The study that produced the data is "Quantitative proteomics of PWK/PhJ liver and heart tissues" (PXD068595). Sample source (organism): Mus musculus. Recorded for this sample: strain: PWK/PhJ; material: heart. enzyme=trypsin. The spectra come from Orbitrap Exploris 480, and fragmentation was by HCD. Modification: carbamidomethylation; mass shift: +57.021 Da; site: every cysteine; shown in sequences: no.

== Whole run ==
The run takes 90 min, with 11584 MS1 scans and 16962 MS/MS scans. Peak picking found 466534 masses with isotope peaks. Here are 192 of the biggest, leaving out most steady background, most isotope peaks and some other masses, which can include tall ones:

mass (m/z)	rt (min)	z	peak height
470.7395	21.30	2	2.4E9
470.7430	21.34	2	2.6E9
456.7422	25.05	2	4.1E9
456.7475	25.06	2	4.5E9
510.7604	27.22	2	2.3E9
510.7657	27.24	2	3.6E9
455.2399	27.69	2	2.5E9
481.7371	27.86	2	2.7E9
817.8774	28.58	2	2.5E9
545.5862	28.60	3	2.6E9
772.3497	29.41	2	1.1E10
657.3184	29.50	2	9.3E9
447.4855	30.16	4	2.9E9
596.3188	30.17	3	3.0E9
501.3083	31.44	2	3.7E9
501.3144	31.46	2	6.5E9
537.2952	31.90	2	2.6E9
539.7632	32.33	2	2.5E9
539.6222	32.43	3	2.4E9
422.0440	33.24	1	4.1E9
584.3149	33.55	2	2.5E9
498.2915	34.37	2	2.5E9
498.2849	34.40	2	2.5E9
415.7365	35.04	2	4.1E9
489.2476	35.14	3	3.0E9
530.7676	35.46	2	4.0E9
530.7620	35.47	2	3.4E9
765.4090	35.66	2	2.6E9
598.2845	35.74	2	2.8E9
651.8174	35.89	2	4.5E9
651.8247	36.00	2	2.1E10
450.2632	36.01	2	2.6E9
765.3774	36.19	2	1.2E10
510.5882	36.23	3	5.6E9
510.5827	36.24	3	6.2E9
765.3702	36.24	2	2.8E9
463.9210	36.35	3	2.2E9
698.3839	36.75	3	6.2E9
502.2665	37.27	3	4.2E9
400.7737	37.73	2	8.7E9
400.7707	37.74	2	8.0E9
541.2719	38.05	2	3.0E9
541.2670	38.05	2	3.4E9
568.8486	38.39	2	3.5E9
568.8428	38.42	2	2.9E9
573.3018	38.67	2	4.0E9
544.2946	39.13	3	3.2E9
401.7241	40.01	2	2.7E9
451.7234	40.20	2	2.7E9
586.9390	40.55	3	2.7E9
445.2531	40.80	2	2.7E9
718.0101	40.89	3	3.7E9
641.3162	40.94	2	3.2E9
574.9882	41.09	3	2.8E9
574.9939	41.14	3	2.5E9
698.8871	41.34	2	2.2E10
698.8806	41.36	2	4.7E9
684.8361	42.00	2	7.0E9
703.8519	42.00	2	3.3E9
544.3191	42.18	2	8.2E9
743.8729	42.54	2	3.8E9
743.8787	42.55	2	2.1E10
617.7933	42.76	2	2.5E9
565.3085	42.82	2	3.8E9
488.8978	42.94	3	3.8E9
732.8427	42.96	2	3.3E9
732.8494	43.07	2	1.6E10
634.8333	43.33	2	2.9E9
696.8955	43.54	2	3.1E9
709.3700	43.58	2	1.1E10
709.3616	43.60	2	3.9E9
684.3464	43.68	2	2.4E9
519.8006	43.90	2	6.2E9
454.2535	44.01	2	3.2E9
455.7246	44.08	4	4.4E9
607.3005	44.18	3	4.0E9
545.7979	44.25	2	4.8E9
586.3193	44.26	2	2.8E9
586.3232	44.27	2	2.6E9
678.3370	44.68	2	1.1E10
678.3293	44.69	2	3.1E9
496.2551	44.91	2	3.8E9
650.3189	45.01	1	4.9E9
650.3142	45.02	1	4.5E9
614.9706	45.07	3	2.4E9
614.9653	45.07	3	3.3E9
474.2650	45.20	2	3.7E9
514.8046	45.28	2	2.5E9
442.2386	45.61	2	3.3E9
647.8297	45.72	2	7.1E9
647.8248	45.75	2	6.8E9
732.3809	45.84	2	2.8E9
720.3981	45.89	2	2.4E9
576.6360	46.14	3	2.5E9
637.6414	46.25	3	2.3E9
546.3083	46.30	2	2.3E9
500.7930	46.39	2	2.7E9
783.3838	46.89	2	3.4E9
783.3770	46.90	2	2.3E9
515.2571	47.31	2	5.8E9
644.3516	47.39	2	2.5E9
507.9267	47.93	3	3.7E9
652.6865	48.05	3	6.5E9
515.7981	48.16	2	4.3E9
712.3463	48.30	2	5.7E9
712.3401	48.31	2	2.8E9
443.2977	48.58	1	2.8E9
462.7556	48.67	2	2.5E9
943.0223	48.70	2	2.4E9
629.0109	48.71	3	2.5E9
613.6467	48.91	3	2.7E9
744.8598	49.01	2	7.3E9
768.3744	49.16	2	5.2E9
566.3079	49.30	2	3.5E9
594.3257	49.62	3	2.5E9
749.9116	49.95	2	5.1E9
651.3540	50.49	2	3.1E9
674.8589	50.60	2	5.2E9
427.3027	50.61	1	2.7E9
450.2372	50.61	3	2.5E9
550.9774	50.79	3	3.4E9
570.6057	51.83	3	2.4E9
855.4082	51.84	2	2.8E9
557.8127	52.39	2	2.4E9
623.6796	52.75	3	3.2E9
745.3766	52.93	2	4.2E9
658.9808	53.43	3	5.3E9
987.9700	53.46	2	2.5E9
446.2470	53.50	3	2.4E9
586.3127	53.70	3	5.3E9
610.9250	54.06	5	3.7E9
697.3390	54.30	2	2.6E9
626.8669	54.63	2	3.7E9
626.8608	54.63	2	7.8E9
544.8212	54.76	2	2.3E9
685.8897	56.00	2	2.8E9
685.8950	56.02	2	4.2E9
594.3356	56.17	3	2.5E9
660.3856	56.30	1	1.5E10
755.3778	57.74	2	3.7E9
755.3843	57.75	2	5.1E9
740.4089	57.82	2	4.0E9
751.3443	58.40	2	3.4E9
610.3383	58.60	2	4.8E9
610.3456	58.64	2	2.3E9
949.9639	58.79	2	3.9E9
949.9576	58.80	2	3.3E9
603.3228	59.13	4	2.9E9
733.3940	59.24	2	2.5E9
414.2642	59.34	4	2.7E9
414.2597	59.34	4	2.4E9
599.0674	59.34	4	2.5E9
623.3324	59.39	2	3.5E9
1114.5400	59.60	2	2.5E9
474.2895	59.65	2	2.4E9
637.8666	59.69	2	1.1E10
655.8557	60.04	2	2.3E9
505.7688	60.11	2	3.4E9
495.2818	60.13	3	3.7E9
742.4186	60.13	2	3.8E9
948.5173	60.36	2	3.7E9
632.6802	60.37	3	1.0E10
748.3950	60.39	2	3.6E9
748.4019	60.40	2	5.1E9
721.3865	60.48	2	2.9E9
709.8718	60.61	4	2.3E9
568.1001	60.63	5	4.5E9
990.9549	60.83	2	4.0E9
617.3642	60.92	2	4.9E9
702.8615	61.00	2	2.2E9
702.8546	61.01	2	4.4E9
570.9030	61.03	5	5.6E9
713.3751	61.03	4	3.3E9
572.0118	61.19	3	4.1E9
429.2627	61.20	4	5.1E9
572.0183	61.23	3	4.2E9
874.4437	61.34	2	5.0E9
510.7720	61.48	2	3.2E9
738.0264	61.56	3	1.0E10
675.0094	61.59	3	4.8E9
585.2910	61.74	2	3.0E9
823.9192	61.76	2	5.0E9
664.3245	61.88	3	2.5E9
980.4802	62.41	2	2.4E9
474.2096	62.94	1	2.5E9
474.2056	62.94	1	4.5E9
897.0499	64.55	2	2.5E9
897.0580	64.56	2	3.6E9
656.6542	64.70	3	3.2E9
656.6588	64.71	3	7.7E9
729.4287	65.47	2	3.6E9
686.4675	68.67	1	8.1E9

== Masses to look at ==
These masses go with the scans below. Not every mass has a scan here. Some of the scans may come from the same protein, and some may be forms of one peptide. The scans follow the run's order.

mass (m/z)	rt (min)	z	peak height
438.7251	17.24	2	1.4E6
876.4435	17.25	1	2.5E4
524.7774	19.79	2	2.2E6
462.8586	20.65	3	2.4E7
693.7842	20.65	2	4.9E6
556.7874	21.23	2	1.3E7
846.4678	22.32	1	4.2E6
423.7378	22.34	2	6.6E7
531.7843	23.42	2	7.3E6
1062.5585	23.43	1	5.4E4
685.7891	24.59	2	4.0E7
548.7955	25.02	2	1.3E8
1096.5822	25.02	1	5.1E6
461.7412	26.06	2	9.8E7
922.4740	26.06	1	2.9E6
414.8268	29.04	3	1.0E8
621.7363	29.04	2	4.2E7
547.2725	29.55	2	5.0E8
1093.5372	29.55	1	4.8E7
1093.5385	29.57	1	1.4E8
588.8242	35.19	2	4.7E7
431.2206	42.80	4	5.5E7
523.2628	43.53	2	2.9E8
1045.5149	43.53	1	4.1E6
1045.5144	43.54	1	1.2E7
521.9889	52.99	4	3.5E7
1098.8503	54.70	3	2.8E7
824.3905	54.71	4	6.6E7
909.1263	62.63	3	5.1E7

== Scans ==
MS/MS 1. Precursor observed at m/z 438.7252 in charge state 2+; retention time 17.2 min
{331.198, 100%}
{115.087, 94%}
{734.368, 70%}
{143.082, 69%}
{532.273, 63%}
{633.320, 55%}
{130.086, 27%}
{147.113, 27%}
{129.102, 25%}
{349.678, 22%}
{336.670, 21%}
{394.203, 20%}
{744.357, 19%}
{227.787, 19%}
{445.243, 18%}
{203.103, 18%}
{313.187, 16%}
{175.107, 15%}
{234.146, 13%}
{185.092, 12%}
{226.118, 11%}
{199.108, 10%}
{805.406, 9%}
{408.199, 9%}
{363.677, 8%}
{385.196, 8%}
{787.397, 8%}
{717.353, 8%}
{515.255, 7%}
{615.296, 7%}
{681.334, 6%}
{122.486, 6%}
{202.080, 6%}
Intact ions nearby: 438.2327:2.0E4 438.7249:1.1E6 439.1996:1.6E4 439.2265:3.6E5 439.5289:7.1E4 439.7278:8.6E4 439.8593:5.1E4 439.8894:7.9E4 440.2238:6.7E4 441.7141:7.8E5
Interpreted peaks: 115.087 -> a2, 129.102 -> y1-H2O, 130.086 -> y1-NH3, 143.082 -> b2, 147.113 -> y1, 175.107 -> int(TT-CO), 185.092 -> int(PS), 202.080 -> int(SN), 203.103 -> int(TT), 226.118 -> b3-H2O, 234.146 -> y2, 313.187 -> y3-H2O, 331.198 -> y3, 394.203 -> y8-H2O 2+, 445.243 -> y4, 532.273 -> y5, 633.320 -> y6, 734.368 -> y7, 787.397 -> y8-H2O, 805.406 -> y8
ID: AATTSNPSK
Match confidence: near certain
From: Cysteine and glycine-rich protein 3 (Csrp3, P50462)

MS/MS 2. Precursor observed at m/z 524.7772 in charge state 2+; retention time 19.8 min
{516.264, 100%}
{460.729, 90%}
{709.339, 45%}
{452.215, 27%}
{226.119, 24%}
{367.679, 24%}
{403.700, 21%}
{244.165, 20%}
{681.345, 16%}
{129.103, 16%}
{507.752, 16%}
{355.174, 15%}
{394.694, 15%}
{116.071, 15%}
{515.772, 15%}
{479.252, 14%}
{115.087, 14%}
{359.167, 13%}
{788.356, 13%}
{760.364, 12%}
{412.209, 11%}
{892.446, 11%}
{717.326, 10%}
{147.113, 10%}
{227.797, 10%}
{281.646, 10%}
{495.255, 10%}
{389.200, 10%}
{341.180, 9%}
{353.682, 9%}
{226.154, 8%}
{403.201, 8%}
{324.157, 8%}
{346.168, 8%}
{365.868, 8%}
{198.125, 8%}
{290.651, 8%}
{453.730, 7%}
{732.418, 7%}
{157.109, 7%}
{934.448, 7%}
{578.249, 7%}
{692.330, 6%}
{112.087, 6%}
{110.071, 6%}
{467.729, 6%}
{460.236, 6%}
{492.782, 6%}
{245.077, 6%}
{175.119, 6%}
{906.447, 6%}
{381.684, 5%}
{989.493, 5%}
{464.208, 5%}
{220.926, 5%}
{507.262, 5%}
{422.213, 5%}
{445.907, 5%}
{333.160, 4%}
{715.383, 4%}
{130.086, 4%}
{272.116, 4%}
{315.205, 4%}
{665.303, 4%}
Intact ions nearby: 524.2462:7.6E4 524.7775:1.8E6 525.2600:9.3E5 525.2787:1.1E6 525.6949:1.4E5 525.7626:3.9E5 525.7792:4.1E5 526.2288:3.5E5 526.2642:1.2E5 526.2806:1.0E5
Interpreted peaks: 112.087 -> imm(R-NH3), 129.103 -> y1-H2O, 130.086 -> y1-NH3, 147.113 -> y1, 226.154 -> y2-H2O, 244.165 -> y2, 315.205 -> y3, 359.167 -> b5-NH3 2+, 367.679 -> b5 2+, 403.201 -> b6 2+, 464.208 -> b3, 515.772 -> p-H2O 2+, 516.264 -> p-NH3 2+, 578.249 -> b4, 715.383 -> y6-NH3, 717.326 -> b5-NH3, 732.418 -> y6, 788.356 -> b6-NH3, 892.446 -> y7
ID: RCFNRAPK
Match confidence: near certain
From: Myozenin-2 (Myoz2, Q9JJW5)

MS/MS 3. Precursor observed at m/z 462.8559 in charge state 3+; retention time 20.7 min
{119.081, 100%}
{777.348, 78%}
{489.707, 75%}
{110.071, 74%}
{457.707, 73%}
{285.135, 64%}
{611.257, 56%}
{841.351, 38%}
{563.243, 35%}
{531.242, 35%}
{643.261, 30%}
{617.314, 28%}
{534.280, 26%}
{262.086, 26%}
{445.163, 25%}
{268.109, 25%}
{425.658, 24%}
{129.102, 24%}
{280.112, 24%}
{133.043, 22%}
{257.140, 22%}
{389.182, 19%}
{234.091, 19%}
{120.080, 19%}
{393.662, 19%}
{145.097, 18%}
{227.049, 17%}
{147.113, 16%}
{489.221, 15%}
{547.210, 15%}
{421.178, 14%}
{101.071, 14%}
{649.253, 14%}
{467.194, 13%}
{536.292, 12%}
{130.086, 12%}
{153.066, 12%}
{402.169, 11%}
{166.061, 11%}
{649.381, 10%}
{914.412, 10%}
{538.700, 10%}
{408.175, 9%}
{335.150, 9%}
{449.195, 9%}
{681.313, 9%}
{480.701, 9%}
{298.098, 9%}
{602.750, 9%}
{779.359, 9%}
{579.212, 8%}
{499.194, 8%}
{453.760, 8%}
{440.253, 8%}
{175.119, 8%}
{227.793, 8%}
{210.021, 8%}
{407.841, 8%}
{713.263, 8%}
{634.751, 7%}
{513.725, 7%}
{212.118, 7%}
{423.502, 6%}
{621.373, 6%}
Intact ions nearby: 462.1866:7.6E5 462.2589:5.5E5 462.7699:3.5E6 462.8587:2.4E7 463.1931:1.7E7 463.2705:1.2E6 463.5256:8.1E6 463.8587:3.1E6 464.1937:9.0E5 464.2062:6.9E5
Interpreted peaks: 110.071 -> imm(H), 120.080 -> imm(F), 129.102 -> y1-H2O, 130.086 -> y1-NH3, 133.043 -> imm(C(cam)), 147.113 -> y1, 234.091 -> a2, 262.086 -> b2, 389.182 -> y6-CH4SO 2+, 421.178 -> y6 2+, 445.163 -> int(CFH), 457.707 -> y7-CH4SO 2+, 489.707 -> y7 2+, 531.242 -> y8-CH4SO 2+, 534.280 -> y4, 563.243 -> y8 2+, 611.257 -> y9-CH4SO 2+, 634.751 -> y9-NH3 2+, 643.261 -> y9 2+, 681.313 -> y5, 777.348 -> y6-CH4SO, 841.351 -> y6, 914.412 -> y7-CH4SO
ID: TCFHCM[Oxidation]ACRK
Match confidence: near certain
From: Cysteine and glycine-rich protein 3 (Csrp3, P50462)

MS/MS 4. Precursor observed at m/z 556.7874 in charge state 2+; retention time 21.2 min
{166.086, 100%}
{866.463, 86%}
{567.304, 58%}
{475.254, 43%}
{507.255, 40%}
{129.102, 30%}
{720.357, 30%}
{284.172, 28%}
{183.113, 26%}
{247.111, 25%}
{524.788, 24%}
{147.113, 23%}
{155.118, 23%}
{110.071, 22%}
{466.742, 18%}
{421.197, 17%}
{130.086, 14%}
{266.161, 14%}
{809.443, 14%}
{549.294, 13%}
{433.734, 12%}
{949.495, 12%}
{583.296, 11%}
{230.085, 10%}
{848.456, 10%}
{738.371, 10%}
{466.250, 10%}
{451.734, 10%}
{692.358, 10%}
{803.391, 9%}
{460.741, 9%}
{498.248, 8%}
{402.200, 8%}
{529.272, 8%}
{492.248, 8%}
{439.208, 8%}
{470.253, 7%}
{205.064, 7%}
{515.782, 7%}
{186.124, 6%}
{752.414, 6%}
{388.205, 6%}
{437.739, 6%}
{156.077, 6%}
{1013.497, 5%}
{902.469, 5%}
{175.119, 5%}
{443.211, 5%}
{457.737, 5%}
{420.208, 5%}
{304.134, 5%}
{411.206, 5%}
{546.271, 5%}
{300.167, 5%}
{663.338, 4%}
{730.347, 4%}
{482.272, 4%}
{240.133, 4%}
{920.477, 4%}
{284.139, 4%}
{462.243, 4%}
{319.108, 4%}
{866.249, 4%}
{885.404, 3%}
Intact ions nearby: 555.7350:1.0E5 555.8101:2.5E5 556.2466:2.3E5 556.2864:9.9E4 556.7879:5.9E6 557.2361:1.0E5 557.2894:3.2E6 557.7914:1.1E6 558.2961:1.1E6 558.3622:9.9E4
Interpreted peaks: 110.071 -> imm(H), 129.102 -> y1-H2O, 130.086 -> y1-NH3, 147.113 -> y1, 183.113 -> b2-CH4SO, 240.133 -> b3-CH4SO, 247.111 -> b2, 266.161 -> y2-H2O, 284.172 -> y2, 300.167 -> int(GGGK), 304.134 -> b3, 319.108 -> int(M[Oxidation]GGG), 421.197 -> int(PWH), 433.734 -> y8 2+, 470.253 -> y3, 475.254 -> y9-CH4SO 2+, 482.272 -> b6-CH4SO, 507.255 -> y9 2+, 524.788 -> p-CH4SO 2+, 546.271 -> b6, 549.294 -> y4-H2O, 567.304 -> y4, 752.414 -> y6, 809.443 -> y7, 866.463 -> y8, 902.469 -> b9-CH4SO, 949.495 -> y9-CH4SO, 1013.497 -> y9
ID: VM[Oxidation]GGGKPWHK
Match confidence: near certain
From: Cysteine and glycine-rich protein 3 (Csrp3, P50462)

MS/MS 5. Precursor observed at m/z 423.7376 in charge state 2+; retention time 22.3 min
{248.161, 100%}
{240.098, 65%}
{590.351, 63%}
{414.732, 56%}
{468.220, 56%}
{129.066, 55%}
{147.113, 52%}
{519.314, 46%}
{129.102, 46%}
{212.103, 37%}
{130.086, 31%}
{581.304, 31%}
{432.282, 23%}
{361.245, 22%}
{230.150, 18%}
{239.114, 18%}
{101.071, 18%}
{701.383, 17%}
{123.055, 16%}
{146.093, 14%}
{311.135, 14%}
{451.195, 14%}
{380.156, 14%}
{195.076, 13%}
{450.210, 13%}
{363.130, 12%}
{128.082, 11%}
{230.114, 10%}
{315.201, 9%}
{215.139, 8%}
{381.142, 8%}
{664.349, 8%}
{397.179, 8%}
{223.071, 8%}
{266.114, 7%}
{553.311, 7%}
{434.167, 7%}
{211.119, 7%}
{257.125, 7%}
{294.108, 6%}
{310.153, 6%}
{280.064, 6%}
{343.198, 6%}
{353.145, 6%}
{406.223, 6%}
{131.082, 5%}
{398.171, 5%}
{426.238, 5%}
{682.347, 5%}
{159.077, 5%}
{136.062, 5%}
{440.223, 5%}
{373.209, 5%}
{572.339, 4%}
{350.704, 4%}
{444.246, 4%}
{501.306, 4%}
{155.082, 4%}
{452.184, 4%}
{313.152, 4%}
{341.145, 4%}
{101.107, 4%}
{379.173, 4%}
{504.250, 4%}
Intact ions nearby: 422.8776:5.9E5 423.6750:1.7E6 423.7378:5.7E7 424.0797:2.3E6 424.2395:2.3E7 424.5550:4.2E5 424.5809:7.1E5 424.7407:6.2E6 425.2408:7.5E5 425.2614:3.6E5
Interpreted peaks: 101.071 -> a1, 101.107 -> imm(K), 129.102 -> y1-H2O, 130.086 -> y1-NH3, 131.082 -> int(AS-CO), 147.113 -> y1, 159.077 -> int(AS), 212.103 -> int(ASA-H2O), 215.139 -> int(IT), 230.114 -> int(ASA), 230.150 -> y2-H2O, 239.114 -> b2-H2O, 240.098 -> b2-NH3, 248.161 -> y2, 257.125 -> b2, 310.153 -> b3-H2O, 311.135 -> b3-NH3, 343.198 -> int(ASAI), 350.704 -> y7-H2O 2+, 361.245 -> y3, 373.209 -> int(SAIT), 397.179 -> b4-H2O, 398.171 -> b4-NH3, 414.732 -> p-H2O 2+, 432.282 -> y4, 468.220 -> b5-H2O, 501.306 -> y5-H2O, 519.314 -> y5, 572.339 -> y6-H2O, 581.304 -> b6-H2O, 590.351 -> y6, 682.347 -> b7-H2O, 701.383 -> y7-NH3
ID: QQASAITK
Match confidence: near certain
From: Myozenin-2 (Myoz2, Q9JJW5)

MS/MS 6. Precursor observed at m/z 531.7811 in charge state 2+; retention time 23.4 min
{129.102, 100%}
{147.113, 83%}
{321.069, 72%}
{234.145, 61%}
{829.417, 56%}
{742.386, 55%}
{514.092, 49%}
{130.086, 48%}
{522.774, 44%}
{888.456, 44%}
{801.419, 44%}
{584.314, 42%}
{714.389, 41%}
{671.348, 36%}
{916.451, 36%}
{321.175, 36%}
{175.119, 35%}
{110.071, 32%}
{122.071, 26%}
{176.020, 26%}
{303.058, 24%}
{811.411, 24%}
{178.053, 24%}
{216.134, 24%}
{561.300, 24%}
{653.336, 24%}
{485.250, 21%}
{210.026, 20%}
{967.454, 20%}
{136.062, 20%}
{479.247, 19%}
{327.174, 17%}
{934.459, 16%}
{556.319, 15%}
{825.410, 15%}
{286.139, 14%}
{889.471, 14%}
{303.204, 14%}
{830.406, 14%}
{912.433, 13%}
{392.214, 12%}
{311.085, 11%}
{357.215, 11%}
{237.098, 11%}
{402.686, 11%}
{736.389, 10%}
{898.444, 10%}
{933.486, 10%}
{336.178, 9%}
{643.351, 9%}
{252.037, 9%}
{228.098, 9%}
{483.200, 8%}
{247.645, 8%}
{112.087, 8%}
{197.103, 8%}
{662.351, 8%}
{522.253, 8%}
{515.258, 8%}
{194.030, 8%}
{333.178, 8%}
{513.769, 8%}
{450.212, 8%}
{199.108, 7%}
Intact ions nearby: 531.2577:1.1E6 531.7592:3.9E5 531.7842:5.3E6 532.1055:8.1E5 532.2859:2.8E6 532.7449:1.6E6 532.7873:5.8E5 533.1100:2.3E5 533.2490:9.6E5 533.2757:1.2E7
Interpreted peaks: 112.087 -> imm(R-NH3), 129.102 -> y1-H2O, 130.086 -> y1-NH3, 147.113 -> y1, 216.134 -> y2-H2O, 234.145 -> y2, 321.175 -> y3, 327.174 -> b3, 336.178 -> b7 2+, 392.214 -> y4, 450.212 -> b10-NH3 2+, 479.247 -> y5, 485.250 -> b5, 522.774 -> p-H2O 2+, 556.319 -> a6, 584.314 -> b6, 643.351 -> a7, 653.336 -> b7-H2O, 671.348 -> b7, 714.389 -> a8, 736.389 -> y8, 742.386 -> b8, 801.419 -> a9, 811.411 -> b9-H2O, 829.417 -> b9, 888.456 -> a10, 898.444 -> b10-H2O, 916.451 -> b10
ID: [Acetyl]-AGRSAVSASSK
Match confidence: near certain
From: Cytochrome b-c1 complex subunit 7 (Uqcrb, Q9D855)

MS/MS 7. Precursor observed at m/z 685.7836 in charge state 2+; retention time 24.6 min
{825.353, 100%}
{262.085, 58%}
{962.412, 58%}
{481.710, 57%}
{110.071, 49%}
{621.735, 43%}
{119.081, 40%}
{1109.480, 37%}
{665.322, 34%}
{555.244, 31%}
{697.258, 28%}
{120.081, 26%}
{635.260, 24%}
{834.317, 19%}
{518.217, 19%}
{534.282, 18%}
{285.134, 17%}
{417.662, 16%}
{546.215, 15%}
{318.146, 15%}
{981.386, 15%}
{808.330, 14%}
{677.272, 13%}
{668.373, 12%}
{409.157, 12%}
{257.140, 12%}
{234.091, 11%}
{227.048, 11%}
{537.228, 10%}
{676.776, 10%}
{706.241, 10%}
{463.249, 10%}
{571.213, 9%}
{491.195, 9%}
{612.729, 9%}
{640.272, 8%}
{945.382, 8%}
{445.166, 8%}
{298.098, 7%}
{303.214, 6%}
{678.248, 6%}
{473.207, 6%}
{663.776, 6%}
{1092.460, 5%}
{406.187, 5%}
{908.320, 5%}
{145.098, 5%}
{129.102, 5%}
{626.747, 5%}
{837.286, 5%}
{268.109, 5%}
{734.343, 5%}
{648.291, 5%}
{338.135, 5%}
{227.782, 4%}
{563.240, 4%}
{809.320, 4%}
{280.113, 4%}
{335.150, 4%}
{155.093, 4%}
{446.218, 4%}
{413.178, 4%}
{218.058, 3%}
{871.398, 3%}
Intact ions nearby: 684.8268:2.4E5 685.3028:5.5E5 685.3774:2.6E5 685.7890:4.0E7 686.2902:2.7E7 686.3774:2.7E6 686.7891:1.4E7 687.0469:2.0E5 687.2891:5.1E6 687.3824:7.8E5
Compared with scan 3, this peptide measures about 15.99 Da lighter. Shared peaks include that scan's b2 and y4. Moved by the same mass, divided by the ion's charge: that scan's y5 to 665.322, y6 to 825.353, y6 2+ to 413.178, y7 2+ to 481.710, y8 2+ to 555.244.
Interpreted peaks: 110.071 -> imm(H), 120.081 -> imm(F), 129.102 -> y1-H2O, 234.091 -> a2, 257.140 -> int(FH-CO), 262.085 -> b2, 285.134 -> int(FH), 298.098 -> int(HC), 303.214 -> y2, 409.157 -> b3, 413.178 -> y6 2+, 445.166 -> int(CFH), 446.218 -> y3-NH3, 463.249 -> y3, 481.710 -> y7 2+, 518.217 -> a4, 534.282 -> y4, 546.215 -> b4, 555.244 -> y8 2+, 612.729 -> b9 2+, 626.747 -> y9-NH3 2+, 635.260 -> y9 2+, 648.291 -> y5-NH3, 665.322 -> y5, 676.776 -> p-H2O 2+, 677.272 -> p-NH3 2+, 678.248 -> a5, 706.241 -> b5, 808.330 -> y6-NH3, 825.353 -> y6, 837.286 -> b6, 908.320 -> b7, 945.382 -> y7-NH3, 962.412 -> y7, 1092.460 -> y8-NH3, 1109.480 -> y8
ID: TCFHCMACRK
Match confidence: near certain
From: Cysteine and glycine-rich protein 3 (Csrp3, P50462)

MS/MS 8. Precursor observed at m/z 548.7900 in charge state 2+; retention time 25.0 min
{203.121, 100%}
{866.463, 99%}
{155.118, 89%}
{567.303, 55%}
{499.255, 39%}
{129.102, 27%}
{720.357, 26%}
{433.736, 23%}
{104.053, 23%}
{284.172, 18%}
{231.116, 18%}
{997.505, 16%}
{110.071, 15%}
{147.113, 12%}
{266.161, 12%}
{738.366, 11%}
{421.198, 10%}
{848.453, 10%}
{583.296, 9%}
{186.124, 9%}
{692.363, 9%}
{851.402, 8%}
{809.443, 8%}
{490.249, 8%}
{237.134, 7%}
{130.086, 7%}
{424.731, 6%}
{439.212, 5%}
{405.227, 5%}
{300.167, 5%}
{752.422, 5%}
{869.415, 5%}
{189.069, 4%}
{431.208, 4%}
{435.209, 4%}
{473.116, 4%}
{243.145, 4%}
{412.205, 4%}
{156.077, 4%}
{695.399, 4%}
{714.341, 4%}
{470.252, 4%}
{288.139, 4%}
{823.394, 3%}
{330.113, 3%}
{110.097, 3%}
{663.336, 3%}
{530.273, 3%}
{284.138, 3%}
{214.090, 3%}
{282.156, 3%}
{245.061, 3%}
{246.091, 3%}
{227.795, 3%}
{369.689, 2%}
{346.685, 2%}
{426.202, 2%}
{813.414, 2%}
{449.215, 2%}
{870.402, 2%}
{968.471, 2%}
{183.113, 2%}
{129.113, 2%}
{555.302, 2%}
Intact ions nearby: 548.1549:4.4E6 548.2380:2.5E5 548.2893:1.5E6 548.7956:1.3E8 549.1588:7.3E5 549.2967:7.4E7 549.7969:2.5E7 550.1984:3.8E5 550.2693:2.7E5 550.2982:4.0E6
Relative to scan 4, the neutral mass is about 15.99 Da lighter. Recurring here: that scan's y1, y2, y3, y4, y6, y7, y8 and y8 2+. Shifted by that mass, divided by the ion's charge: that scan's b2 to 231.116, b3 to 288.139, b6 to 530.273, y9 to 997.505, y9 2+ to 499.255.
Interpreted peaks: 104.053 -> imm(M), 110.071 -> imm(H), 129.102 -> y1-H2O, 130.086 -> y1-NH3, 147.113 -> y1, 186.124 -> int(GK), 189.069 -> int(MG), 203.121 -> a2, 231.116 -> b2, 243.145 -> int(GGK), 246.091 -> int(MGG), 266.161 -> y2-H2O, 284.138 -> int(PW), 284.172 -> y2, 288.139 -> b3, 300.167 -> int(GGGK), 405.227 -> y7 2+, 421.198 -> int(PWH), 433.736 -> y8 2+, 470.252 -> y3, 499.255 -> y9 2+, 530.273 -> b6, 567.303 -> y4, 695.399 -> y5, 752.422 -> y6, 809.443 -> y7, 813.414 -> b8, 866.463 -> y8, 997.505 -> y9
ID: VMGGGKPWHK
Match confidence: near certain
From: Cysteine and glycine-rich protein 3 (Csrp3, P50462)

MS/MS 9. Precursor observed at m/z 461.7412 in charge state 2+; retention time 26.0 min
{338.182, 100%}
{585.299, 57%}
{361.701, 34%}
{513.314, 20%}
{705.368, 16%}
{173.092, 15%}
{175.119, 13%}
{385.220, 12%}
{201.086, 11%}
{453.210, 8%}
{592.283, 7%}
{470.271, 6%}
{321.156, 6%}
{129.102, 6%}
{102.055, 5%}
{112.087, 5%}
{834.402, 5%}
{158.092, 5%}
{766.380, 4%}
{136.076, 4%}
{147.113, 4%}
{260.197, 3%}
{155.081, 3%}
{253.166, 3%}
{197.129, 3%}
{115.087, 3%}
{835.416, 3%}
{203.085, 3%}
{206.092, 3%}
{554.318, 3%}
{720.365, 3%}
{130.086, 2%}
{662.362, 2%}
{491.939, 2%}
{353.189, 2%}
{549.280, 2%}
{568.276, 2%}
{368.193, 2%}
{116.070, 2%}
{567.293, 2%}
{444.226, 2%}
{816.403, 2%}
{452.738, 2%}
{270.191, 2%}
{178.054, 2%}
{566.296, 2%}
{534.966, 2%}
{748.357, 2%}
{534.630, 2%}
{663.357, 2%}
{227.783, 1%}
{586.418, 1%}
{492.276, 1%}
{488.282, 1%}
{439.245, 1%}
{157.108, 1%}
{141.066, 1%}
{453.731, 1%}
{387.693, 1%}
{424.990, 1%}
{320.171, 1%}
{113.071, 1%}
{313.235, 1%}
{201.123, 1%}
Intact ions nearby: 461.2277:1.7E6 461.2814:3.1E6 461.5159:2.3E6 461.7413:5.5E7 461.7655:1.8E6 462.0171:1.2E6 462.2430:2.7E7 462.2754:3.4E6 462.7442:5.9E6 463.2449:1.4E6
Interpreted peaks: 102.055 -> imm(E), 112.087 -> imm(R-NH3), 136.076 -> imm(Y), 157.108 -> y1-H2O, 158.092 -> y1-NH3, 173.092 -> a2, 175.119 -> y1, 201.086 -> b2, 270.191 -> int(LR), 320.171 -> y2-H2O, 321.156 -> y2-NH3, 338.182 -> y2, 353.189 -> y5-NH3 2+, 361.701 -> y5 2+, 385.220 -> int(LRD), 452.738 -> p-H2O 2+, 453.210 -> y3, 470.271 -> b4, 567.293 -> b5-H2O, 568.276 -> b5-NH3, 585.299 -> b5, 592.283 -> y4-NH3, 705.368 -> y5-NH3, 720.365 -> a6, 748.357 -> b6, 834.402 -> y6-NH3
ID: AELRDYR
Match confidence: very likely
From: Myozenin-2 (Myoz2, Q9JJW5) (or a close relative)

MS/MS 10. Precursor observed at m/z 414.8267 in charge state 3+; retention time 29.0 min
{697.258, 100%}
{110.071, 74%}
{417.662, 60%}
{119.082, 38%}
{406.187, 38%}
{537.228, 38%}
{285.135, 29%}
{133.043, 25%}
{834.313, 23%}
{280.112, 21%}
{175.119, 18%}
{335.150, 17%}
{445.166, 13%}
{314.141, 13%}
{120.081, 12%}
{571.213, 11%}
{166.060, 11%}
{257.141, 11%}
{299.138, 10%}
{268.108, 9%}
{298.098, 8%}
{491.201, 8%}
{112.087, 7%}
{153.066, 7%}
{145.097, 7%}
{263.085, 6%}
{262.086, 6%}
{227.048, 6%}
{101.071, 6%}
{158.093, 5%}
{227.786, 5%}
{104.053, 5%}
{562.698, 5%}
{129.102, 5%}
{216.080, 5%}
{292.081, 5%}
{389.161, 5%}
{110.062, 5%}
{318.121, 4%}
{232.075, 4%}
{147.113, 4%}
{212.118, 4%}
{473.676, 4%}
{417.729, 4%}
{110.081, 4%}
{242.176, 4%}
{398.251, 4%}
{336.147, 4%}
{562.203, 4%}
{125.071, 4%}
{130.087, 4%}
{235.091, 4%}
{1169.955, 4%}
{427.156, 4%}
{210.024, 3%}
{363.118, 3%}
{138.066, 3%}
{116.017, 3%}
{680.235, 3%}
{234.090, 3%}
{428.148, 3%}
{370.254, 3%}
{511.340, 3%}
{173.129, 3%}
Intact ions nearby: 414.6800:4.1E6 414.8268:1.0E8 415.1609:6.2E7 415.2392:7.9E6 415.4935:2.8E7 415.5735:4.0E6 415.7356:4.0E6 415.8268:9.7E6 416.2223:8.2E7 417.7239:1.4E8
Relative to scan 7, the neutral mass is about 128.09 Da lighter. Shared peaks include scan 7's b2. Shifted by that mass: scan 7's y2 to 175.119 (y1 here), y3 to 335.150 (y2 here), y4 to 406.187 (y3 here), y5 to 537.228 (y4 here), y6 to 697.258 (y5 here).
Interpreted peaks: 104.053 -> imm(M), 110.071 -> imm(H), 112.087 -> imm(R-NH3), 120.081 -> imm(F), 133.043 -> imm(C(cam)), 158.093 -> y1-NH3, 175.119 -> y1, 232.075 -> int(AC), 234.090 -> a2, 257.141 -> int(FH-CO), 262.086 -> b2, 285.135 -> int(FH), 292.081 -> int(CM), 298.098 -> int(HC), 318.121 -> y2-NH3, 335.150 -> y2, 363.118 -> int(CMA), 389.161 -> y3-NH3, 406.187 -> y3, 417.662 -> y6 2+, 445.166 -> int(CFH), 491.201 -> y7 2+, 537.228 -> y4, 562.698 -> y8-NH3 2+, 571.213 -> y8 2+, 680.235 -> y5-NH3, 697.258 -> y5, 834.313 -> y6
ID: TCFHCMACR
Match confidence: near certain
From: Cysteine and glycine-rich protein 3 (Csrp3, P50462)

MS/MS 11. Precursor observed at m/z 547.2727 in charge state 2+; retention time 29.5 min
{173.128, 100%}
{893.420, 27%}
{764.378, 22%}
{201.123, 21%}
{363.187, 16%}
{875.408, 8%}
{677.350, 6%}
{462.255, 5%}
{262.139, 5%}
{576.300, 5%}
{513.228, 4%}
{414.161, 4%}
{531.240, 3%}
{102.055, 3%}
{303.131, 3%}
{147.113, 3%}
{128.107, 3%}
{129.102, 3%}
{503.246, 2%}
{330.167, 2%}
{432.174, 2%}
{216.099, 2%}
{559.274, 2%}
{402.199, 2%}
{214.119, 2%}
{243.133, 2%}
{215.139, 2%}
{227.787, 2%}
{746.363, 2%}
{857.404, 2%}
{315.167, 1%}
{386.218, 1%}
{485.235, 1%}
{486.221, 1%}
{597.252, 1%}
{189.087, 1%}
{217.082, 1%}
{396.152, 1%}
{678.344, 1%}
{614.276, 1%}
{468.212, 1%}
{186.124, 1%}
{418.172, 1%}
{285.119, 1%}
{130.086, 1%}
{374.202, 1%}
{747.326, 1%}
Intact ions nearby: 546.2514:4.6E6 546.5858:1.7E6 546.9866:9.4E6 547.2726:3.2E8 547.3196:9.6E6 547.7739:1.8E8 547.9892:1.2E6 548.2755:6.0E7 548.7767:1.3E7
Interpreted peaks: 102.055 -> imm(E), 129.102 -> y1-H2O, 130.086 -> y1-NH3, 147.113 -> y1, 173.128 -> a2, 186.124 -> int(NV-CO), 189.087 -> int(ST), 201.123 -> b2, 214.119 -> int(NV), 215.139 -> int(LE-CO), 216.099 -> int(TN), 217.082 -> int(ES), 243.133 -> int(LE), 262.139 -> y2, 285.119 -> int(STN-H2O), 303.131 -> int(STN), 315.167 -> int(TNV), 330.167 -> b3, 363.187 -> y3, 402.199 -> int(STNV), 432.174 -> int(ESTN), 462.255 -> y4, 559.274 -> y5-NH3, 576.300 -> y5, 614.276 -> b6-H2O, 677.350 -> y6, 746.363 -> y7-H2O, 764.378 -> y7, 875.408 -> y8-H2O, 893.420 -> y8
ID: SLESTNVTDK
Match confidence: near certain
From: Cysteine and glycine-rich protein 3 (Csrp3, P50462)

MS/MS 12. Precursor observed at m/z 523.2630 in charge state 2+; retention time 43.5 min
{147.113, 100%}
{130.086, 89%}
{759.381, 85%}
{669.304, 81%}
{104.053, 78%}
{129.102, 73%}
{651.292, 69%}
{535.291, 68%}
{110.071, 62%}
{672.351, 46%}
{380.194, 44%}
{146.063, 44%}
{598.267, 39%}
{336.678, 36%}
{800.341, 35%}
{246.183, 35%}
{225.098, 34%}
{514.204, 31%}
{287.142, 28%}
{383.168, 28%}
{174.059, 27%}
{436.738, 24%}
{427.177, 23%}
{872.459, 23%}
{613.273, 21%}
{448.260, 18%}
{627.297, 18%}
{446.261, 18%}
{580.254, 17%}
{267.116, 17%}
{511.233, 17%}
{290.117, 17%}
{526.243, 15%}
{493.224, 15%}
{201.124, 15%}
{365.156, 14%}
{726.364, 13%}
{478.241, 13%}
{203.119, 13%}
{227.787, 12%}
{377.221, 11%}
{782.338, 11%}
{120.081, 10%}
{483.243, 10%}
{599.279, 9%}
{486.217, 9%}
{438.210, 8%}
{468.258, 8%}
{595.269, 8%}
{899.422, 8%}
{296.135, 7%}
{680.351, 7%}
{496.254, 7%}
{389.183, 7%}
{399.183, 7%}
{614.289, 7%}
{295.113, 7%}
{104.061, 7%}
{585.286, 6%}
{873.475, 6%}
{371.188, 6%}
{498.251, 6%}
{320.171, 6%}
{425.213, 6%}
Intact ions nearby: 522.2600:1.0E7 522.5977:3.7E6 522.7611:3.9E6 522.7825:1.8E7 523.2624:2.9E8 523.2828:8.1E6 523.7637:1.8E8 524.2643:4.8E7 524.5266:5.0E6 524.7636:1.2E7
Interpreted peaks: 104.053 -> imm(M), 110.071 -> imm(H), 129.102 -> y1-H2O, 130.086 -> y1-NH3, 146.063 -> a1, 147.113 -> y1, 174.059 -> b1, 201.124 -> int(LS), 225.098 -> int(SH), 246.183 -> y2, 287.142 -> b2, 290.117 -> int(SAM), 296.135 -> int(HSA), 336.678 -> y6 2+, 371.188 -> y7-H2O 2+, 377.221 -> y3, 380.194 -> y7 2+, 383.168 -> int(SHSA), 389.183 -> int(SAMV), 425.213 -> int(LSHS), 427.177 -> int(HSAM), 436.738 -> y8 2+, 448.260 -> y4, 493.224 -> b4-H2O, 511.233 -> b4, 535.291 -> y5, 580.254 -> b5-H2O, 598.267 -> b5, 651.292 -> b6-H2O, 669.304 -> b6, 672.351 -> y6, 759.381 -> y7, 782.338 -> b7-H2O, 800.341 -> b7, 872.459 -> y8, 899.422 -> b8
ID: [Acetyl]-MLSHSAMVK
Match confidence: near certain
From: Myozenin-2 (Myoz2, Q9JJW5)

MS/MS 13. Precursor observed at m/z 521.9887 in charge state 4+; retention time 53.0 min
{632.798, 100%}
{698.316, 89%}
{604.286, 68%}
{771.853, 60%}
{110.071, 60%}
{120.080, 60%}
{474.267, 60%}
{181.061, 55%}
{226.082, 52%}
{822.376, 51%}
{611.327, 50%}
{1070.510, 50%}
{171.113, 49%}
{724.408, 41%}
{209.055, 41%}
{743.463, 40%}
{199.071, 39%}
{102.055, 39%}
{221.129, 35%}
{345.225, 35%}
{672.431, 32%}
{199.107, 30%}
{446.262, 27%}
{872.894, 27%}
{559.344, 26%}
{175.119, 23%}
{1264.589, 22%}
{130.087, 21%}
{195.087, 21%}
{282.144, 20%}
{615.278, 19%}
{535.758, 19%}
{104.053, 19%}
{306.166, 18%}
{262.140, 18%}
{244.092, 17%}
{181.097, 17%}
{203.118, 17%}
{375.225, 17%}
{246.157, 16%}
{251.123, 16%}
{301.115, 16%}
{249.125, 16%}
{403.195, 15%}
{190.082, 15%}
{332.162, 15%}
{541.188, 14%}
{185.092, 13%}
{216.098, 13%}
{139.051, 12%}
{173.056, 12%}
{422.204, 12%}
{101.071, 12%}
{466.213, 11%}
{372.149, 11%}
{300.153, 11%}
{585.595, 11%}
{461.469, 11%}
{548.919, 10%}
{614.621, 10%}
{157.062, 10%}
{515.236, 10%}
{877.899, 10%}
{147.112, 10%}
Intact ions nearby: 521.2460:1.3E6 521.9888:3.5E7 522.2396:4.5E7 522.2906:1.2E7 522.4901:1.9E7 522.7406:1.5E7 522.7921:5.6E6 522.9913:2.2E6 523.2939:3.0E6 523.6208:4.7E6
Interpreted peaks: no ion series assigned
ID: unidentified

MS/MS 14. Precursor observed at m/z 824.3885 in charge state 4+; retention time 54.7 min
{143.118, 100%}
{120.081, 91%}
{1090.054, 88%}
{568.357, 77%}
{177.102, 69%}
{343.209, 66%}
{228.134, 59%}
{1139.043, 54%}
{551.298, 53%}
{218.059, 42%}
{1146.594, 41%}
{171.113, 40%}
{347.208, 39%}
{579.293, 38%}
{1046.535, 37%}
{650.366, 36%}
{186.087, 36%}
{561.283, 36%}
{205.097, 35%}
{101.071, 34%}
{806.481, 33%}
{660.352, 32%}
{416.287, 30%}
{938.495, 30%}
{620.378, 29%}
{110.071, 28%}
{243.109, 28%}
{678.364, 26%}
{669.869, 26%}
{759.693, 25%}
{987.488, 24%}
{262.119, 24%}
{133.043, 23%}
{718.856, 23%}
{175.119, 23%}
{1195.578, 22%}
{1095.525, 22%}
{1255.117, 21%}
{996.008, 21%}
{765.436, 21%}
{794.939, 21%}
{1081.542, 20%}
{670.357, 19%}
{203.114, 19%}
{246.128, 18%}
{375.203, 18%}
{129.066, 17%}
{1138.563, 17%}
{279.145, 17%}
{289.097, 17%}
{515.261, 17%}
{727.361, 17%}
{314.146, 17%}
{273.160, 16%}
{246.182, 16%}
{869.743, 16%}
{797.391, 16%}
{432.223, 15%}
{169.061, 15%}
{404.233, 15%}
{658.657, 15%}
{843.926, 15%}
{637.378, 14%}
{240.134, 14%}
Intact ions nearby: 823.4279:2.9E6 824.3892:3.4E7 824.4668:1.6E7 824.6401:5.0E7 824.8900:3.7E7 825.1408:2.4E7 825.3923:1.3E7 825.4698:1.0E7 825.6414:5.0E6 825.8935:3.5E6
Interpreted peaks: 101.071 -> imm(Q), 110.071 -> imm(H), 120.081 -> imm(F), 129.066 -> int(GA), 133.043 -> imm(C(cam)), 143.118 -> a2, 171.113 -> b2, 175.119 -> y1, 177.102 -> int(GF-CO), 186.087 -> int(GQ), 205.097 -> int(GF), 218.059 -> int(GC), 228.134 -> b3, 243.109 -> int(GQG), 262.119 -> int(GFG), 289.097 -> int(AGC), 314.146 -> int(GQGA), 343.209 -> y3, 347.208 -> a4, 375.203 -> b4, 432.223 -> b5, 568.357 -> y5, 637.378 -> y6-H3PO4, 658.657 -> y17 3+, 669.869 -> y12-H3PO4 2+, 718.856 -> y12 2+, 759.693 -> y20 3+, 765.436 -> y7-H3PO4, 794.939 -> y14-H3PO4 2+, 797.391 -> y21 3+, 843.926 -> y14 2+, 869.743 -> y23 3+, 938.495 -> y17-H3PO4 2+, 987.488 -> y17 2+, 996.008 -> y18-H3PO4 2+, 1046.535 -> y19-H3PO4 2+, 1090.054 -> y20-H3PO4 2+, 1095.525 -> y19 2+, 1139.043 -> y20 2+, 1146.594 -> y21-H3PO4 2+, 1195.578 -> y21 2+, 1255.117 -> y23-H3PO4 2+
ID: GIGFGQGAGCLSTDTGEHLGLQFQQS[Phospho]PKPAR
Match confidence: near certain
From: Cysteine and glycine-rich protein 3 (Csrp3, P50462)

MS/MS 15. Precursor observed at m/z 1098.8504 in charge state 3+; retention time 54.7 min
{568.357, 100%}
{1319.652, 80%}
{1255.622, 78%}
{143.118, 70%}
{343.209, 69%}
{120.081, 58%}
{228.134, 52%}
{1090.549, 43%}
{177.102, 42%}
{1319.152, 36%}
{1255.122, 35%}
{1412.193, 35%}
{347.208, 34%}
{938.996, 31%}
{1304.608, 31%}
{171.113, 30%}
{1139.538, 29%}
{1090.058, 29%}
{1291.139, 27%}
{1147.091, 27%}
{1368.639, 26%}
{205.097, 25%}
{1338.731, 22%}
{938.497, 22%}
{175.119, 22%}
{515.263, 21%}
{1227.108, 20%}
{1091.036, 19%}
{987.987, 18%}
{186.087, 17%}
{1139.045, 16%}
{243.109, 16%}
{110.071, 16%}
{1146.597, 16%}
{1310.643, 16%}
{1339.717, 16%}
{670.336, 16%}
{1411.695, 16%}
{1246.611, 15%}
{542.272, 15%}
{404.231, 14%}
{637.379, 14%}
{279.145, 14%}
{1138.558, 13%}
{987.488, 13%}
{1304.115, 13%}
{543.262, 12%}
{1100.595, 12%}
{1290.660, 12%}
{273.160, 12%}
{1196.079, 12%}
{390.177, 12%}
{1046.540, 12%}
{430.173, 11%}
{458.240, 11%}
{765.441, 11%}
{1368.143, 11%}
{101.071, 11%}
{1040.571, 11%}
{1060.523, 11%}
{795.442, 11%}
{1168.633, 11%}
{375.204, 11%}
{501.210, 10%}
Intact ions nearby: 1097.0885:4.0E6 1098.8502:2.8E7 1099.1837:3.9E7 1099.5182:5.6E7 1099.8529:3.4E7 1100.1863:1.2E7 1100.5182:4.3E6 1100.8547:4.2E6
Same neutral mass as scan 14, in a different charge state and at about the same time. The peaks in common include that scan's b2, b3, b4, y1, y3, y5, y17 2+ and y20 2+.
Interpreted peaks: 101.071 -> imm(Q), 110.071 -> imm(H), 120.081 -> imm(F), 143.118 -> a2, 171.113 -> b2, 175.119 -> y1, 177.102 -> int(GF-CO), 186.087 -> int(GQ), 205.097 -> int(GF), 228.134 -> b3, 243.109 -> int(GQG), 343.209 -> y3, 347.208 -> a4, 375.204 -> b4, 390.177 -> int(GFGQ), 542.272 -> b6-H2O, 543.262 -> b6-NH3, 568.357 -> y5, 637.379 -> y6-H3PO4, 670.336 -> b8-H2O, 765.441 -> y7-H3PO4, 938.497 -> y17-H3PO4 2+, 938.996 -> y17-H3PO4 2+ 13C, 987.488 -> y17 2+, 987.987 -> y17 2+ 13C, 1040.571 -> y9-H3PO4, 1046.540 -> y19-H3PO4 2+, 1090.058 -> y20-H3PO4 2+, 1138.558 -> y9, 1139.045 -> y20 2+, 1139.538 -> y20 2+ 13C, 1146.597 -> y21-H3PO4 2+, 1147.091 -> y21-H3PO4 2+ 13C, 1168.633 -> y10-H3PO4, 1255.122 -> y23-H3PO4 2+, 1255.622 -> y23-H3PO4 2+ 13C, 1304.115 -> y23 2+, 1304.608 -> y23 2+ 13C, 1319.152 -> y25-H3PO4 2+, 1319.652 -> y25-H3PO4 2+ 13C, 1338.731 -> y12-H3PO4, 1368.143 -> y25 2+, 1368.639 -> y25 2+ 13C, 1411.695 -> y27-H3PO4 2+, 1412.193 -> y27-H3PO4 2+ 13C
ID: GIGFGQGAGCLSTDTGEHLGLQFQQS[Phospho]PKPAR
Match confidence: near certain
From: Cysteine and glycine-rich protein 3 (Csrp3, P50462)

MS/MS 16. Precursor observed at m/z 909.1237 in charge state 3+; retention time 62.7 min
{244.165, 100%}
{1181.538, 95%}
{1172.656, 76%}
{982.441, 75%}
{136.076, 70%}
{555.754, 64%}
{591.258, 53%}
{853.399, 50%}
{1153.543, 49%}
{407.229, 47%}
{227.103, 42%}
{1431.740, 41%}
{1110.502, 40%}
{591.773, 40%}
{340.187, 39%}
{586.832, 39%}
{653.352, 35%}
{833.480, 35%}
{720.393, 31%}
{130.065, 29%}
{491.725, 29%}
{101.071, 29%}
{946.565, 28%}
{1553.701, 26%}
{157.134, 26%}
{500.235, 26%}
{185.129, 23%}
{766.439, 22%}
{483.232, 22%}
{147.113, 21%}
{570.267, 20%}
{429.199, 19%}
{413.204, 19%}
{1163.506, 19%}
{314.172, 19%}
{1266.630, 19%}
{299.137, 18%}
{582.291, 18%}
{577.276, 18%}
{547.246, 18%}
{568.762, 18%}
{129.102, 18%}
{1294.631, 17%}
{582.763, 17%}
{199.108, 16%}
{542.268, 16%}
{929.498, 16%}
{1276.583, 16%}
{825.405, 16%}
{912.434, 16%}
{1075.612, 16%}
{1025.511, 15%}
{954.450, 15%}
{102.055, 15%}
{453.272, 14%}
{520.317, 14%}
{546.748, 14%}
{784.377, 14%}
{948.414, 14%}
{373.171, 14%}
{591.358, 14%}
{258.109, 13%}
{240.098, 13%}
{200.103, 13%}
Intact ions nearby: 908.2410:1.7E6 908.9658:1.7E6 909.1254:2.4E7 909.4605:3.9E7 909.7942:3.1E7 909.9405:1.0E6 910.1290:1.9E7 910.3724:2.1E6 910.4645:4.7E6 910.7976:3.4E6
Interpreted peaks: 101.071 -> imm(Q), 102.055 -> imm(E), 129.102 -> y1-H2O, 136.076 -> imm(Y), 147.113 -> y1, 157.134 -> int(AI-CO), 185.129 -> int(AI), 199.108 -> int(PE-CO), 200.103 -> int(QA), 227.103 -> int(PE), 240.098 -> int(EQ-H2O), 244.165 -> y2, 258.109 -> int(EQ), 299.137 -> a2, 314.172 -> int(LEA), 340.187 -> int(PEL), 373.171 -> int(IGSD), 407.229 -> y3, 453.272 -> int(PELL), 483.232 -> b3, 491.725 -> b7 2+, 520.317 -> y4, 542.268 -> a4, 546.748 -> b8-H2O 2+, 547.246 -> b8-NH3 2+, 555.754 -> b8 2+, 570.267 -> b4, 582.763 -> b9-NH3 2+, 586.832 -> y10 2+, 653.352 -> int(PELLEA), 720.393 -> y6, 825.405 -> a6, 833.480 -> y7, 853.399 -> b6, 946.565 -> y8, 954.450 -> a7, 982.441 -> b7, 1075.612 -> y9, 1110.502 -> b8, 1153.543 -> a9, 1172.656 -> y10, 1181.538 -> b9, 1266.630 -> a10, 1294.631 -> b10, 1431.740 -> y13, 1553.701 -> b13
ID: YYRSPWEQAIGSDPELLEALYPK
Match confidence: near certain
From: Myozenin-2 (Myoz2, Q9JJW5)

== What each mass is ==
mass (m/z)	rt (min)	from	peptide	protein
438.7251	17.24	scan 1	AATTSNPSK	Csrp3
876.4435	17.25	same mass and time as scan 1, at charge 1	AATTSNPSK	Csrp3
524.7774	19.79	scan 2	RCFNRAPK	Myoz2
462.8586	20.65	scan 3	TCFHCM[Oxidation]ACRK	Csrp3
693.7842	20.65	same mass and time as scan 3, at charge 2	TCFHCM[Oxidation]ACRK	Csrp3
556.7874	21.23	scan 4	VM[Oxidation]GGGKPWHK	Csrp3
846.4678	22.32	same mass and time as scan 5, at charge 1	QQASAITK	Myoz2
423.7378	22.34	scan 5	QQASAITK	Myoz2
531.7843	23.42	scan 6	[Acetyl]-AGRSAVSASSK	Uqcrb
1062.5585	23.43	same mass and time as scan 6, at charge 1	[Acetyl]-AGRSAVSASSK	Uqcrb
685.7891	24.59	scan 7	TCFHCMACRK	Csrp3
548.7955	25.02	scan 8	VMGGGKPWHK	Csrp3
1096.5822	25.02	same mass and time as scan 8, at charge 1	VMGGGKPWHK	Csrp3
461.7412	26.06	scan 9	AELRDYR	Myoz2 (or a close relative)
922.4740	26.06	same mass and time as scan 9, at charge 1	AELRDYR	Myoz2 (or a close relative)
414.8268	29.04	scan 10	TCFHCMACR	Csrp3
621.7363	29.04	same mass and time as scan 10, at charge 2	TCFHCMACR	Csrp3
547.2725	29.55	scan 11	SLESTNVTDK	Csrp3
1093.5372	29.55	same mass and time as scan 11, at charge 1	SLESTNVTDK	Csrp3
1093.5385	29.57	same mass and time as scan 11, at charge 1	SLESTNVTDK	Csrp3
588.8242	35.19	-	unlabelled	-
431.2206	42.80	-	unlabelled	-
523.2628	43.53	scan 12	[Acetyl]-MLSHSAMVK	Myoz2
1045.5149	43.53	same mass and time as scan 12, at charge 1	[Acetyl]-MLSHSAMVK	Myoz2
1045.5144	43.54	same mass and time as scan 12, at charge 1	[Acetyl]-MLSHSAMVK	Myoz2
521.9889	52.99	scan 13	unlabelled	-
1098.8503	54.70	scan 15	GIGFGQGAGCLSTDTGEHLGLQFQQS[Phospho]PKPAR	Csrp3
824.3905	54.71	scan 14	GIGFGQGAGCLSTDTGEHLGLQFQQS[Phospho]PKPAR	Csrp3
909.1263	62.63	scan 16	YYRSPWEQAIGSDPELLEALYPK	Myoz2

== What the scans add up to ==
- Scans 1, 3, 4, 7, 8, 10, 11, 14 and 15: 6 peptides of Cysteine and glycine-rich protein 3 (Csrp3, P50462). These scans cover residues 33-42, 70-109, 133-142 and 153-162 of its 194 residues.
- Scans 2, 5, 9, 12 and 16: 5 peptides of Myozenin-2 (Myoz2, Q9JJW5). These scans cover residues 1-9, 13-20, 147-169, 177-183 and 230-237 of its 264 residues. 1 of the peptides could also come from a close relative.